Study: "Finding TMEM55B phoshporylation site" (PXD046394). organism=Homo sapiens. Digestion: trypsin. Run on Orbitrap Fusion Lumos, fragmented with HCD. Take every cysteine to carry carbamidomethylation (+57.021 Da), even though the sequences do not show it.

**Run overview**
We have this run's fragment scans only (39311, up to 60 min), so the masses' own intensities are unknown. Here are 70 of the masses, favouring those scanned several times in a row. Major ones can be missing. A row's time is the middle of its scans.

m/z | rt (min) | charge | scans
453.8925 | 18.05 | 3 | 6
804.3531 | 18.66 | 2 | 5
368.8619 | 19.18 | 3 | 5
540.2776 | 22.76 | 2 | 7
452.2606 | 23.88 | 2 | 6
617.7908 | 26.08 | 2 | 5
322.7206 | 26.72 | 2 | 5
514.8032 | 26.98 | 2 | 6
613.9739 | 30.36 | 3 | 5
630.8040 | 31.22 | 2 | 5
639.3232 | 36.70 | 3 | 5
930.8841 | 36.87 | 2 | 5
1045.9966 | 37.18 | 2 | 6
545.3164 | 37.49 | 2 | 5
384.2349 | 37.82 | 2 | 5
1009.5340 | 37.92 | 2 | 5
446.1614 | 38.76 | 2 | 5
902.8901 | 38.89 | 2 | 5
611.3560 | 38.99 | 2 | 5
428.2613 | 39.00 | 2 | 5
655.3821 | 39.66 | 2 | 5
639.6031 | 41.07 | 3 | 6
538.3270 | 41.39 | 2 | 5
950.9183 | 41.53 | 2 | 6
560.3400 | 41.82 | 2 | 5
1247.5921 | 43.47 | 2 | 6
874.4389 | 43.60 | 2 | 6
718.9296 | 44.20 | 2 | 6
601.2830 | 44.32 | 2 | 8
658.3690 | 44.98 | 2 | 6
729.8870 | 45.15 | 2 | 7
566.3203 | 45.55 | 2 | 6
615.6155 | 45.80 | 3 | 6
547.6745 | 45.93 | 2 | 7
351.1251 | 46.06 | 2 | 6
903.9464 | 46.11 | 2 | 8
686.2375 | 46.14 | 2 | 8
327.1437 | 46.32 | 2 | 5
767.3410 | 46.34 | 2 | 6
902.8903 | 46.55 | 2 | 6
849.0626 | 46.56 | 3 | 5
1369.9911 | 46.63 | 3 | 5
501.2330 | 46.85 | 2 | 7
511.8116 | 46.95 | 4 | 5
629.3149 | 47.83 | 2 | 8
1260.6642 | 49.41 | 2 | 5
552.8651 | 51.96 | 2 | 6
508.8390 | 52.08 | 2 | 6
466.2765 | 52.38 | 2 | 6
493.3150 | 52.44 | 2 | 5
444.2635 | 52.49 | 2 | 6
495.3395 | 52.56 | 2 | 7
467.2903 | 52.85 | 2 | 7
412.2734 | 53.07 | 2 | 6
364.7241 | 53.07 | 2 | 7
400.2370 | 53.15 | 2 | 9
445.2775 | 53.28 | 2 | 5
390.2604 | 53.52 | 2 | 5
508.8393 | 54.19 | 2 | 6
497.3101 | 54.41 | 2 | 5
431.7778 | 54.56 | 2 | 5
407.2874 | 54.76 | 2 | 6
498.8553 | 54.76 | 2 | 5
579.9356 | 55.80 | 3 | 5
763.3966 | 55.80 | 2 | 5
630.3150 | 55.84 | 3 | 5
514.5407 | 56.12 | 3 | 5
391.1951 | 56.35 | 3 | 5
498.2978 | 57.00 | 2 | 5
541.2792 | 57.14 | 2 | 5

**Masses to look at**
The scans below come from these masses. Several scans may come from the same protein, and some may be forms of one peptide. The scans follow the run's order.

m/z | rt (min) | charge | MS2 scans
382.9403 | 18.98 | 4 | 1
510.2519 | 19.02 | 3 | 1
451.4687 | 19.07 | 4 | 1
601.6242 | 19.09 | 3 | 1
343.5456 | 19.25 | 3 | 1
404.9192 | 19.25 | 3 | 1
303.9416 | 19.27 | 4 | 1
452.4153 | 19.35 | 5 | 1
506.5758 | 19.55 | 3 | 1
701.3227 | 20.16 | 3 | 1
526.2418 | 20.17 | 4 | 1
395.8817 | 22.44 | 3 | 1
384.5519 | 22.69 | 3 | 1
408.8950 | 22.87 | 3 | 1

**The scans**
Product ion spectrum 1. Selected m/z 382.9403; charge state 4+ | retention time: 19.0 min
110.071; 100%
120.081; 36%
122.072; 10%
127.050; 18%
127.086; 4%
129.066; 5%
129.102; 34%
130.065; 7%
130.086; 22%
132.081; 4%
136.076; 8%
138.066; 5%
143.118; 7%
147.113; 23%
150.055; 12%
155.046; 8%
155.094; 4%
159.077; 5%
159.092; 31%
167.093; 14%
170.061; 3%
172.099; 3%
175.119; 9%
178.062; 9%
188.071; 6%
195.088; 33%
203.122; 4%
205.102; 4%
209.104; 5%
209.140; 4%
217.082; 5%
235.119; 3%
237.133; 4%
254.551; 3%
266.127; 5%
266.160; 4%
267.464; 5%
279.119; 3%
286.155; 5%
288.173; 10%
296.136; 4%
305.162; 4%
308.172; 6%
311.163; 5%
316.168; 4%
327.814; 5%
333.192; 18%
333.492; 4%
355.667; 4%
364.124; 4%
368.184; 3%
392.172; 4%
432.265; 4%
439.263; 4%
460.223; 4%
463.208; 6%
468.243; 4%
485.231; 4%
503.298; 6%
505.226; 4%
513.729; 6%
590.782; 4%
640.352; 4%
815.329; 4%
Ions assigned: 147.113 = y1, 333.192 = y2, 432.265 = y3, 503.298 = y4, 640.352 = y5, 195.088 = b2, 296.136 = b3, 513.729 = b9^2, 129.102 = y1-H2O, 130.086 = y1-NH3, 316.168 = y2-NH3, 392.172 = b4-H2O, 167.093 = a2, 209.104 = HA internal, 209.140 = HV-CO internal, 237.133 = HV internal, 286.155 = VW internal, 308.172 = VHA internal, 110.071 = imm(H), 159.092 = imm(W)
Hits:
- GHTNQDHVHAVWK | 0.99
Source protein: Transcription termination factor 2 (TTF2, Q9UNY4)

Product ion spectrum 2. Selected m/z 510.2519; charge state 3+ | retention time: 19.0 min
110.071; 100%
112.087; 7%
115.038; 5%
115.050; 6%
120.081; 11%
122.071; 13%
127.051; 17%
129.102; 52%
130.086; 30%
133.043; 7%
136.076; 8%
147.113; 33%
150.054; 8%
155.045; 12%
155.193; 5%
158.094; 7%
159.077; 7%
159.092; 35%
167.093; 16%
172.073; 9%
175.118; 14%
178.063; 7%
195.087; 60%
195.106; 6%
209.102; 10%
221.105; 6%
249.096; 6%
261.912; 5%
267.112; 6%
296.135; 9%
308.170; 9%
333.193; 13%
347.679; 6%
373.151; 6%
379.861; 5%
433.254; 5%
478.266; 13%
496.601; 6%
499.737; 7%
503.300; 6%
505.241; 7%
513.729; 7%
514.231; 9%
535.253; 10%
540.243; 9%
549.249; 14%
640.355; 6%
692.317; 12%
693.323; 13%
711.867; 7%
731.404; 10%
The same neutral mass as scan 1, in a different charge state and at about the same time. Recurring here: scan 1's b2, b3, b9^2, y1, y2, y4 and y5.
Ions assigned: 147.113 = y1, 333.193 = y2, 503.300 = y4, 640.355 = y5, 195.087 = b2, 296.135 = b3, 513.729 = b9^2, 549.249 = b10^2, 129.102 = y1-H2O, 130.086 = y1-NH3, 540.243 = b10-H2O^2, 167.093 = a2, 209.102 = HA internal, 308.170 = VHA internal, 110.071 = imm(H), 159.092 = imm(W)
Hits:
- GHTNQDHVHAVWK | 0.99
Source protein: Transcription termination factor 2 (TTF2, Q9UNY4)

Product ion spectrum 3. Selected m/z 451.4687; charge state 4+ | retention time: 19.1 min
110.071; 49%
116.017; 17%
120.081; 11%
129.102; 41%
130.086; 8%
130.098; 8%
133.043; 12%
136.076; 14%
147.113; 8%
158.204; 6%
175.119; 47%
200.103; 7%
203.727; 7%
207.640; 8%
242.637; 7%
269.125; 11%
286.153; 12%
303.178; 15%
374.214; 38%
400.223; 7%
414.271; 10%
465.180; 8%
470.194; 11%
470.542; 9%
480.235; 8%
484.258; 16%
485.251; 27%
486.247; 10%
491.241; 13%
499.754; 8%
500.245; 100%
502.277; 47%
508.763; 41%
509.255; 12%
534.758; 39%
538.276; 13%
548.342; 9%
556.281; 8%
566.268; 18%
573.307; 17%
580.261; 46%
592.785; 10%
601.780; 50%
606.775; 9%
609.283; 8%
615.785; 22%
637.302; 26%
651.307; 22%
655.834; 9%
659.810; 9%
Ions assigned: 175.119 = y1, 303.178 = y2, 374.214 = y3, 502.277 = y4, 573.307 = y5, 286.153 = b2, 500.245 = b8^2, 580.261 = b9^2, 615.785 = b10^2, 651.307 = b11^2, 485.251 = y4-NH3, 556.281 = y5-NH3, 269.125 = b2-NH3, 491.241 = b8-H2O^2, 606.775 = b10-H2O^2, 200.103 = AQ internal, 133.043 = imm(C(cam))
Hits:
- EREALREDCAAQAQR | 0.99
Source protein: Leucine zipper putative tumor suppressor 2 (LZTS2, Q9BRK4)

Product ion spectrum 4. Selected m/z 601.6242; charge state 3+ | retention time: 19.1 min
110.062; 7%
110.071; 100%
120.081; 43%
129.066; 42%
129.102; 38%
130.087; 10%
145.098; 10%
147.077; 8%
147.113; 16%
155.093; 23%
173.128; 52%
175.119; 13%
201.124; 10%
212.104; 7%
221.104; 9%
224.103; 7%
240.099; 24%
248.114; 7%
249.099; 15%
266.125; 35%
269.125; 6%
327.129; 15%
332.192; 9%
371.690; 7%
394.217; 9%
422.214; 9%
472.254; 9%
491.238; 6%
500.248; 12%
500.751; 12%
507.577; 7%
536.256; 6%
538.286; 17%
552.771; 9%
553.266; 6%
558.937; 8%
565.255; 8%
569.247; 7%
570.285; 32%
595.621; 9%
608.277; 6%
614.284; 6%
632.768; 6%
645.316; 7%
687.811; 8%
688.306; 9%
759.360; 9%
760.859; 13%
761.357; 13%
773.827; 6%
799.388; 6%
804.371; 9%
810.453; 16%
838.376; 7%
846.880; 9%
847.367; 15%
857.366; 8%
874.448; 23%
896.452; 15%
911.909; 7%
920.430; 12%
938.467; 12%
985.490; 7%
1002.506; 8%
Ions assigned: 175.119 = y1, 804.371 = y7, 759.360 = y13^2, 500.248 = b8^2, 269.125 = b2-NH3, 491.238 = b8-H2O^2, 595.621 = precursor-H2O^3, 500.751 = b8^2 isotope
Hits:
- EREALREDCAAQAQR | 0.60
- something else | 0.40
Source protein: Leucine zipper putative tumor suppressor 2 (LZTS2, Q9BRK4), if the peptide is right

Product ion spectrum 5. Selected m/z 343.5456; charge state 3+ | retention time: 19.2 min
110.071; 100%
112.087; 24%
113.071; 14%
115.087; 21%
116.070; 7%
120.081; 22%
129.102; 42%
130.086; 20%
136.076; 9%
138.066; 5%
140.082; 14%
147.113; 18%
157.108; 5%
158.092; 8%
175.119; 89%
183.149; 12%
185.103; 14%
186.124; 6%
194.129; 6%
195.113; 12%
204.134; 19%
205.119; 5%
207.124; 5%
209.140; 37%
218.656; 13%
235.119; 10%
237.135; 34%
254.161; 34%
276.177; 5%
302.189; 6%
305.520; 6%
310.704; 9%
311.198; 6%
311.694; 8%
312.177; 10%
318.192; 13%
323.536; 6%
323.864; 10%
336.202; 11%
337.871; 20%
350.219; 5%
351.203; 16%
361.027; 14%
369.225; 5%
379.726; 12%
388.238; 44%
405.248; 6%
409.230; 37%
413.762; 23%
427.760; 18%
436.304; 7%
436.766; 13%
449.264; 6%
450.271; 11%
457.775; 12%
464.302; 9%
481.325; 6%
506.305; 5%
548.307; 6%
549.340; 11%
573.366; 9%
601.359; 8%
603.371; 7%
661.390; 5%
Ions assigned: 175.119 = y1, 312.177 = y2, 409.230 = y3, 205.119 = y3^2, 388.238 = y6^2, 254.161 = b2, 464.302 = b4, 310.704 = b5^2, 427.760 = b7^2, 157.108 = y1-H2O, 158.092 = y1-NH3, 548.307 = y4-NH3, 661.390 = y5-NH3, 379.726 = y6-NH3^2, 457.775 = y7-NH3^2, 237.135 = b2-NH3, 603.371 = b5-NH3, 302.189 = b5-NH3^2, 436.304 = a4, 337.871 = precursor-NH3^3, 207.124 = PH-CO internal, 235.119 = PH internal, 601.359 = PIRPH internal, 110.071 = imm(H), 112.087 = imm(R-NH3)
Hits:
- PRPIRPHR | 0.98
Source protein: TBC1 domain family member 9B (TBC1D9B, Q66K14)

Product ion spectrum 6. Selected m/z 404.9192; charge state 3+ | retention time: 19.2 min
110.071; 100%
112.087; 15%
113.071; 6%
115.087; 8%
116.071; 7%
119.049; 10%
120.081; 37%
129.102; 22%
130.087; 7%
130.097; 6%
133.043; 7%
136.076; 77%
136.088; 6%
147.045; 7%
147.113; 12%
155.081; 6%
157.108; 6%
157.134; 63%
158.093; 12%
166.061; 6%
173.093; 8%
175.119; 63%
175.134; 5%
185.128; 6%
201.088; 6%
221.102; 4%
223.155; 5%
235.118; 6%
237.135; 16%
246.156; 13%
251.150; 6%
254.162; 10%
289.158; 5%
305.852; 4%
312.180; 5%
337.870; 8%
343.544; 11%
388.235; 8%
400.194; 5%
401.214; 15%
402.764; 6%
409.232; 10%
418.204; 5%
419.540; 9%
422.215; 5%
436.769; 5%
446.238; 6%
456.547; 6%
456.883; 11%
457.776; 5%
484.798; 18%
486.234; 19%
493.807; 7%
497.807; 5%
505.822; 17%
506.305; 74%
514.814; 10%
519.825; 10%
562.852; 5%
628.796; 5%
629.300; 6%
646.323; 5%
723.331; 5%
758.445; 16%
Relative to scan 5, this peptide measures about 184.12 Da heavier. Shared peaks include scan 5's y1, y2, y3 and y6^2. Moved by the same mass, divided by the ion's charge: scan 5's b5^2 to 402.764 (b7^2 here), b7^2 to 519.825 (b9^2 here).
Ions assigned: 175.119 = y1, 312.180 = y2, 409.232 = y3, 388.235 = y6^2, 514.814 = y8^2, 343.544 = y8^3, 185.128 = b2, 402.764 = b7^2, 519.825 = b9^2, 157.108 = y1-H2O, 158.093 = y1-NH3, 758.445 = y6-NH3, 457.776 = y7-NH3^2, 506.305 = y8-NH3^2, 562.852 = y9-NH3^2, 157.134 = a2, 235.118 = PH internal, 254.162 = PR internal, 110.071 = imm(H), 112.087 = imm(R-NH3)
Hits:
- ALPRPIRPHR | 0.95
Source protein: TBC1 domain family member 9B (TBC1D9B, Q66K14)

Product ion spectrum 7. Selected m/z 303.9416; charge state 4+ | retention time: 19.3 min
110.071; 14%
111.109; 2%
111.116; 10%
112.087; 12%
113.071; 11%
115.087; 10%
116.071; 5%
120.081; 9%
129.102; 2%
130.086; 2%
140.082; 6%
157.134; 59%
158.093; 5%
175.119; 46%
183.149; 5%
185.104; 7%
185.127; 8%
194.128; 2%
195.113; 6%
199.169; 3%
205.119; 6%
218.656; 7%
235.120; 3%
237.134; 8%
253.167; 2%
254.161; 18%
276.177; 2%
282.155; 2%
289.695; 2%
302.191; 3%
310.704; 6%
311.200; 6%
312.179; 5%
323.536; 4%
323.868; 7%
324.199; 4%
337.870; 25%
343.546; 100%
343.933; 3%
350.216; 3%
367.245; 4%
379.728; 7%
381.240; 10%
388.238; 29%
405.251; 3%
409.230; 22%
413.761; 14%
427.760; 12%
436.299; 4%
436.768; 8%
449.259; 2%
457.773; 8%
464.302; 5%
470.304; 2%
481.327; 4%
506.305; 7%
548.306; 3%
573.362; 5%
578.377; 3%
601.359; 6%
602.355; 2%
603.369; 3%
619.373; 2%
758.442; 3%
Same neutral mass as scan 6, at another charge and at about the same time. The peaks in common include scan 6's b2, y1, y2, y3, y6^2 and y8^3.
Ions assigned: 175.119 = y1, 312.179 = y2, 409.230 = y3, 205.119 = y3^2, 388.238 = y6^2, 311.200 = y7^3, 343.546 = y8^3, 381.240 = y9^3, 185.127 = b2, 158.093 = y1-NH3, 548.306 = y4-NH3, 758.442 = y6-NH3, 379.728 = y6-NH3^2, 457.773 = y7-NH3^2, 506.305 = y8-NH3^2, 157.134 = a2, 235.120 = PH internal, 254.161 = PR internal, 367.245 = LPR internal, 601.359 = PIRPH internal, 110.071 = imm(H), 112.087 = imm(R-NH3)
Hits:
- ALPRPIRPHR | 0.99
Source protein: TBC1 domain family member 9B (TBC1D9B, Q66K14)

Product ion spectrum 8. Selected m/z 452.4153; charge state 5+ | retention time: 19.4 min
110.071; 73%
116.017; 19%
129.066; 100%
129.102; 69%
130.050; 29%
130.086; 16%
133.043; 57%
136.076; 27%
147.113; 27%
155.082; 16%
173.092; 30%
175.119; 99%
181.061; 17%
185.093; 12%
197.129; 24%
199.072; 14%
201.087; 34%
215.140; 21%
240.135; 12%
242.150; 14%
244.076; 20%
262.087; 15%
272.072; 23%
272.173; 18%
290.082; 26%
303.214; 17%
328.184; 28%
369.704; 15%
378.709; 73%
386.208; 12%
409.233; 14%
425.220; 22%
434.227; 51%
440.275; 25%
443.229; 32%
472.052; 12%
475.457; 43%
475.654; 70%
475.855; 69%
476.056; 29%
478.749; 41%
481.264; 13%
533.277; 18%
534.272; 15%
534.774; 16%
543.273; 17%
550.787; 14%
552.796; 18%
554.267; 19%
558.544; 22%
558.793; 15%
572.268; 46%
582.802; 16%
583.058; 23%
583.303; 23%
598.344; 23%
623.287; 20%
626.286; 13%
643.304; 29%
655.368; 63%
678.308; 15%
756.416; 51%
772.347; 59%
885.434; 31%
Ions assigned: 175.119 = y1, 303.214 = y2, 440.275 = y3, 598.344 = y5, 655.368 = y6, 328.184 = y6^2, 756.416 = y7, 378.709 = y7^2, 443.229 = y8^2, 478.749 = y9^2, 543.273 = y10^2, 623.287 = y11^2, 386.208 = b3, 572.268 = b5, 643.304 = b6, 772.347 = b7, 885.434 = b8, 369.704 = y7-H2O^2, 434.227 = y8-H2O^2, 534.272 = y10-H2O^2, 240.135 = b2-NH3, 185.093 = b3-NH3^2, 626.286 = b6-NH3, 678.308 = b12-H2O^2, 129.066 = GA internal, 173.092 = AE-CO internal, 201.087 = AE internal, 242.150 = IQ internal, 262.087 = CE-CO internal, 272.072 = CE-H2O internal, 290.082 = CE internal, 110.071 = imm(H), 133.043 = imm(C(cam)), 534.774 = y10-H2O^2 isotope
Hits:
- KQEEGAEIQCEAETGGTHKR | 0.99
Source protein: Transcription termination factor 2 (TTF2, Q9UNY4)

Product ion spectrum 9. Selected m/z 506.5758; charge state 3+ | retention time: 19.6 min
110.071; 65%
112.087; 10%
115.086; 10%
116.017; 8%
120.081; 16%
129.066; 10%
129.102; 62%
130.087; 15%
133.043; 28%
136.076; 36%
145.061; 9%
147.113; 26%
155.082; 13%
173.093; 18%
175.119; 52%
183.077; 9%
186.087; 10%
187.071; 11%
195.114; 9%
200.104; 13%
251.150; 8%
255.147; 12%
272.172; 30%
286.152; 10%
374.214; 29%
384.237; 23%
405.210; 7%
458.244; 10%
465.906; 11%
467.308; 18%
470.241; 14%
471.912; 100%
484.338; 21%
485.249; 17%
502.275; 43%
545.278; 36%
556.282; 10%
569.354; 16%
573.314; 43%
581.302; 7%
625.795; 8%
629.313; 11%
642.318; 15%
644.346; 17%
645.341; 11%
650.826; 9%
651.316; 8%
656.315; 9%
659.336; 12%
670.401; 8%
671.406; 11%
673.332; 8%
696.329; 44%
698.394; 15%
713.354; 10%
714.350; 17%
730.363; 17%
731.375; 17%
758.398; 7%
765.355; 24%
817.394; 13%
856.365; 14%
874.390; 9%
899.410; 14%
Relative to scan 3, the neutral mass is about 285.14 Da lighter. The peaks in common include that scan's y1, y3, y4 and y5.
Ions assigned: 175.119 = y1, 374.214 = y3, 502.275 = y4, 573.314 = y5, 644.346 = y6, 714.350 = b6, 286.152 = y2-NH3, 485.249 = y4-NH3, 556.282 = y5-NH3, 183.077 = b2-H2O, 581.302 = b5-H2O, 696.329 = b6-H2O, 856.365 = b7-H2O, 173.093 = a2, 112.087 = imm(R-NH3), 133.043 = imm(C(cam))
Hits:
- EALREDCAAQAQR | 0.98
Source protein: Leucine zipper putative tumor suppressor 2 (LZTS2, Q9BRK4)

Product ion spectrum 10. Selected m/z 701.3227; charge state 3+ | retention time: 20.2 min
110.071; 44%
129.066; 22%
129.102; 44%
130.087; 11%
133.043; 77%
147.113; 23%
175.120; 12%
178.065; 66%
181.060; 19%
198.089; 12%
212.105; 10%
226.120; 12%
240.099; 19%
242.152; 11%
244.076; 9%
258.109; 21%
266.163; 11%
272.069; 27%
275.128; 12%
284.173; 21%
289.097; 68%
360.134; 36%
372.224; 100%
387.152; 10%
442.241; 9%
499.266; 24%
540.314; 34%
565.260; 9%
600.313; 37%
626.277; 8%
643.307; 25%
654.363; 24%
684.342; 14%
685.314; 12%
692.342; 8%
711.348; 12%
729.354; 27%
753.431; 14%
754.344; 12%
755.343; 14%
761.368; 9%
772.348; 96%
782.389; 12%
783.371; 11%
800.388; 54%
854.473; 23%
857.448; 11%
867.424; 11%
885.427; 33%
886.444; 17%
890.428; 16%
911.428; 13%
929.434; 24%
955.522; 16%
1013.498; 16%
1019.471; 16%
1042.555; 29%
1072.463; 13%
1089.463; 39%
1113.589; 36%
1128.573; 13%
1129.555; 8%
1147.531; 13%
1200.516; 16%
Against scan 8, this peptide measures about 156.09 Da lighter. Shared peaks include that scan's b6, b7 and b8. Moved by the same mass: that scan's y3 to 284.173 (y2 here), y5 to 442.241 (y4 here), y6 to 499.266 (y5 here), y7 to 600.313 (y6 here).
Ions assigned: 147.113 = y1, 284.173 = y2, 442.241 = y4, 499.266 = y5, 600.313 = y6, 729.354 = y7, 800.388 = y8, 929.434 = y9, 1089.463 = y10, 643.307 = b6, 772.348 = b7, 885.427 = b8, 1013.498 = b9, 129.102 = y1-H2O, 130.087 = y1-NH3, 266.163 = y2-H2O, 711.348 = y7-H2O, 782.389 = y8-H2O, 783.371 = y8-NH3, 911.428 = y9-H2O, 626.277 = b6-NH3, 754.344 = b7-H2O, 867.424 = b8-H2O, 240.099 = EGA-H2O internal, 258.109 = EGA internal, 387.152 = QEE internal, 110.071 = imm(H), 133.043 = imm(C(cam))
Hits:
- KQEEGAEIQCEAETGGTHK | 0.99
Source protein: Transcription termination factor 2 (TTF2, Q9UNY4)

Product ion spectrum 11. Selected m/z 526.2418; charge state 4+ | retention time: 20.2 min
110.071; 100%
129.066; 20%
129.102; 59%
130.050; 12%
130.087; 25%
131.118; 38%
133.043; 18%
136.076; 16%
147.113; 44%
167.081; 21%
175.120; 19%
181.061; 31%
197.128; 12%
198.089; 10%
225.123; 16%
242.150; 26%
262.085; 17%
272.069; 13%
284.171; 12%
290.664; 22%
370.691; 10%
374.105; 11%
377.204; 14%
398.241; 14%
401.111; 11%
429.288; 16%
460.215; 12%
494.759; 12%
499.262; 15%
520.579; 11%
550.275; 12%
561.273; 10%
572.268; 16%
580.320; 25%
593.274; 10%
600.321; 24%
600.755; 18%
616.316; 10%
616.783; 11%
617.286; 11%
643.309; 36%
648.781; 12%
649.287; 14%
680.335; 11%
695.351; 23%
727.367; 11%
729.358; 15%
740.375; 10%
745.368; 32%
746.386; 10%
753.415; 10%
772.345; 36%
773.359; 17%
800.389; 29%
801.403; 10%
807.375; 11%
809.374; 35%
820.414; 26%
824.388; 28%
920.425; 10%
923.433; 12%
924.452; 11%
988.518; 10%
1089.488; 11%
The same neutral mass as scan 10, in a different charge state and at about the same time. Shared peaks include scan 10's b6, b7, y1, y2, y5, y7 and y8.
Ions assigned: 147.113 = y1, 284.171 = y2, 499.262 = y5, 729.358 = y7, 800.389 = y8, 572.268 = b5, 643.309 = b6, 772.345 = b7, 129.102 = y1-H2O, 130.087 = y1-NH3, 600.755 = y11-NH3^2, 110.071 = imm(H), 133.043 = imm(C(cam))
Hits:
- KQEEGAEIQCEAETGGTHK | 0.99
Source protein: Transcription termination factor 2 (TTF2, Q9UNY4)

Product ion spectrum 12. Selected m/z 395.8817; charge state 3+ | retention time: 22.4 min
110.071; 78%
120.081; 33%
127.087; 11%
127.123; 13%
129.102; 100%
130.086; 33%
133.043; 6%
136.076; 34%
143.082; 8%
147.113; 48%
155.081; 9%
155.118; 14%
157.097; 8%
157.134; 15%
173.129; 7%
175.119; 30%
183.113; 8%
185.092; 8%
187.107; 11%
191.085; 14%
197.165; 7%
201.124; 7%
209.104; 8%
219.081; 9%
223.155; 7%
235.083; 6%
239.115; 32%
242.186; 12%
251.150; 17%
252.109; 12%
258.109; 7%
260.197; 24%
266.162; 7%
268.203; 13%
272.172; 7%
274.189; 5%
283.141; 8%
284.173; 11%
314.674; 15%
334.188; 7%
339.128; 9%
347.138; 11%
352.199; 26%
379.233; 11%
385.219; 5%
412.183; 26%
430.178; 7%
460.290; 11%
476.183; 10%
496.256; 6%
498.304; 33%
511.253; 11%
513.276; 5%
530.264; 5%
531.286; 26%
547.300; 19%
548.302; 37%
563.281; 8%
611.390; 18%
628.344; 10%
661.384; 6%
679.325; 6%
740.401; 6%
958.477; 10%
Ions assigned: 147.113 = y1, 260.197 = y2, 498.304 = y4, 611.390 = y5, 219.081 = b2, 347.138 = b3, 476.183 = b4, 129.102 = y1-H2O, 130.086 = y1-NH3, 242.186 = y2-H2O, 155.081 = b2-CH4SO, 283.141 = b3-CH4SO, 412.183 = b4-CH4SO, 511.253 = b5-CH4SO, 191.085 = a2, 334.188 = LTH-H2O internal, 352.199 = LTH internal, 110.071 = imm(H)
Hits:
- M[+15.9949]AQEVLTHLK | 0.99
Source protein: Exportin-1 (XPO1, O14980)

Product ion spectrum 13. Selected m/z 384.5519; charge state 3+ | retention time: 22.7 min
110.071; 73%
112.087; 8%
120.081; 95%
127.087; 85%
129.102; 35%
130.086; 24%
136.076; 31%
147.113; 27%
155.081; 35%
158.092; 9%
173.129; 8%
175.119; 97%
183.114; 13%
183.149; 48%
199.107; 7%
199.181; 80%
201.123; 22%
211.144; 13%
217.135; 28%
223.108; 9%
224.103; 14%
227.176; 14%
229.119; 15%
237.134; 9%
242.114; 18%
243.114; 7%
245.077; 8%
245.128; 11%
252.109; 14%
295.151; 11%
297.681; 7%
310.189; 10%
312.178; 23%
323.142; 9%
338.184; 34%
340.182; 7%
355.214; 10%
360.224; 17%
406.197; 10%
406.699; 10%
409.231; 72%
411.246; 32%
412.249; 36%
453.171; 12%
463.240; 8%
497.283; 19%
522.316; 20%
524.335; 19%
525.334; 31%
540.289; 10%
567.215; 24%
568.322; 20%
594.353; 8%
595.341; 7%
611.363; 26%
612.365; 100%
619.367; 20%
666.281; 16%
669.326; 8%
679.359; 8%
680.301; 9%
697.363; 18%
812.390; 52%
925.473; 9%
Ions assigned: 147.113 = y1, 360.224 = y3, 497.283 = y4, 568.322 = y5, 697.363 = y6, 812.390 = y7, 406.699 = y7^2, 925.473 = y8, 463.240 = y8^2, 227.176 = b2, 129.102 = y1-H2O, 130.086 = y1-NH3, 679.359 = y6-H2O, 340.182 = y6-H2O^2, 199.181 = a2, 453.171 = DEAH internal, 110.071 = imm(H)
Hits:
- IILDEAHNVK | 0.99
Source protein: Transcription termination factor 2 (TTF2, Q9UNY4)

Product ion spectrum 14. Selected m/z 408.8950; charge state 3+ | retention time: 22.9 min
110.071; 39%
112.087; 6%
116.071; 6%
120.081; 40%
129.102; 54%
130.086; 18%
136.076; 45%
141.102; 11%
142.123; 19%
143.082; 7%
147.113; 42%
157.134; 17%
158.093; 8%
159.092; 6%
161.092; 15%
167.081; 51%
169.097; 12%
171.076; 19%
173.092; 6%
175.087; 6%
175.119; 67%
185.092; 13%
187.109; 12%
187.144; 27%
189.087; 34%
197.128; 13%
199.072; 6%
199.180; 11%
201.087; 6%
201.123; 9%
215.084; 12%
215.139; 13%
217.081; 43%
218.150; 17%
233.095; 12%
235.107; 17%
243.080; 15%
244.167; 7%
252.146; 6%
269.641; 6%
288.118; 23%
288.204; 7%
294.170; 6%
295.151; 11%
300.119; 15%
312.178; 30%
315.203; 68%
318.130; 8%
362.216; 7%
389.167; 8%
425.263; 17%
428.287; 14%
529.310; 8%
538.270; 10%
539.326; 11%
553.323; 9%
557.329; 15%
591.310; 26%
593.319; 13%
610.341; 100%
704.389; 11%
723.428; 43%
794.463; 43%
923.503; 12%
Ions assigned: 175.119 = y1, 312.178 = y2, 425.263 = y3, 553.323 = y4, 610.341 = y5, 723.428 = y6, 362.216 = y6^2, 794.463 = y7, 923.503 = y8, 215.139 = b2, 158.093 = y1-NH3, 295.151 = y2-NH3, 593.319 = y5-NH3, 197.128 = b2-H2O, 187.144 = a2, 288.118 = SEA internal, 300.119 = TSE-H2O internal, 318.130 = TSE internal, 389.167 = TSEA internal, 110.071 = imm(H), 112.087 = imm(R-NH3)
Hits:
- ITSEAIGQLHR | 0.99
Source protein: Transcription termination factor 2 (TTF2, Q9UNY4)

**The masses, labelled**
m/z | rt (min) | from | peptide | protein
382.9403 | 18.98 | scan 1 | GHTNQDHVHAVWK | TTF2
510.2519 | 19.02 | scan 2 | GHTNQDHVHAVWK | TTF2
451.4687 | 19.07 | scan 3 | EREALREDCAAQAQR | LZTS2
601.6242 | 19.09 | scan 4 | EREALREDCAAQAQR (uncertain) | LZTS2, if the peptide is right
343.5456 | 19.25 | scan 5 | PRPIRPHR | TBC1D9B
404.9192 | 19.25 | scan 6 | ALPRPIRPHR | TBC1D9B
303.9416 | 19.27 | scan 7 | ALPRPIRPHR | TBC1D9B
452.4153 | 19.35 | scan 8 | KQEEGAEIQCEAETGGTHKR | TTF2
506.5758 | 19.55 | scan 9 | EALREDCAAQAQR | LZTS2
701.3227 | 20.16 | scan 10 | KQEEGAEIQCEAETGGTHK | TTF2
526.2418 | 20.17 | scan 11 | KQEEGAEIQCEAETGGTHK | TTF2
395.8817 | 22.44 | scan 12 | M[+15.9949]AQEVLTHLK | XPO1
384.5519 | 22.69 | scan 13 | IILDEAHNVK | TTF2
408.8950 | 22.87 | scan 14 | ITSEAIGQLHR | TTF2

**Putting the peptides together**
- Scans 1, 2, 8, 10, 11, 13 and 14: 5 peptides of Transcription termination factor 2 (TTF2, Q9UNY4). These scans cover residues 195-214, 525-548 and 734-743 of its 1162 residues.
- Scans 3 and 9: 2 peptides of Leucine zipper putative tumor suppressor 2 (LZTS2, Q9BRK4). These scans cover residues 368-382 of its 669 residues. Scan 4 may belong here too.
- Scans 5, 6 and 7: 2 peptides of TBC1 domain family member 9B (TBC1D9B, Q66K14). These scans cover residues 263-272 of its 1250 residues.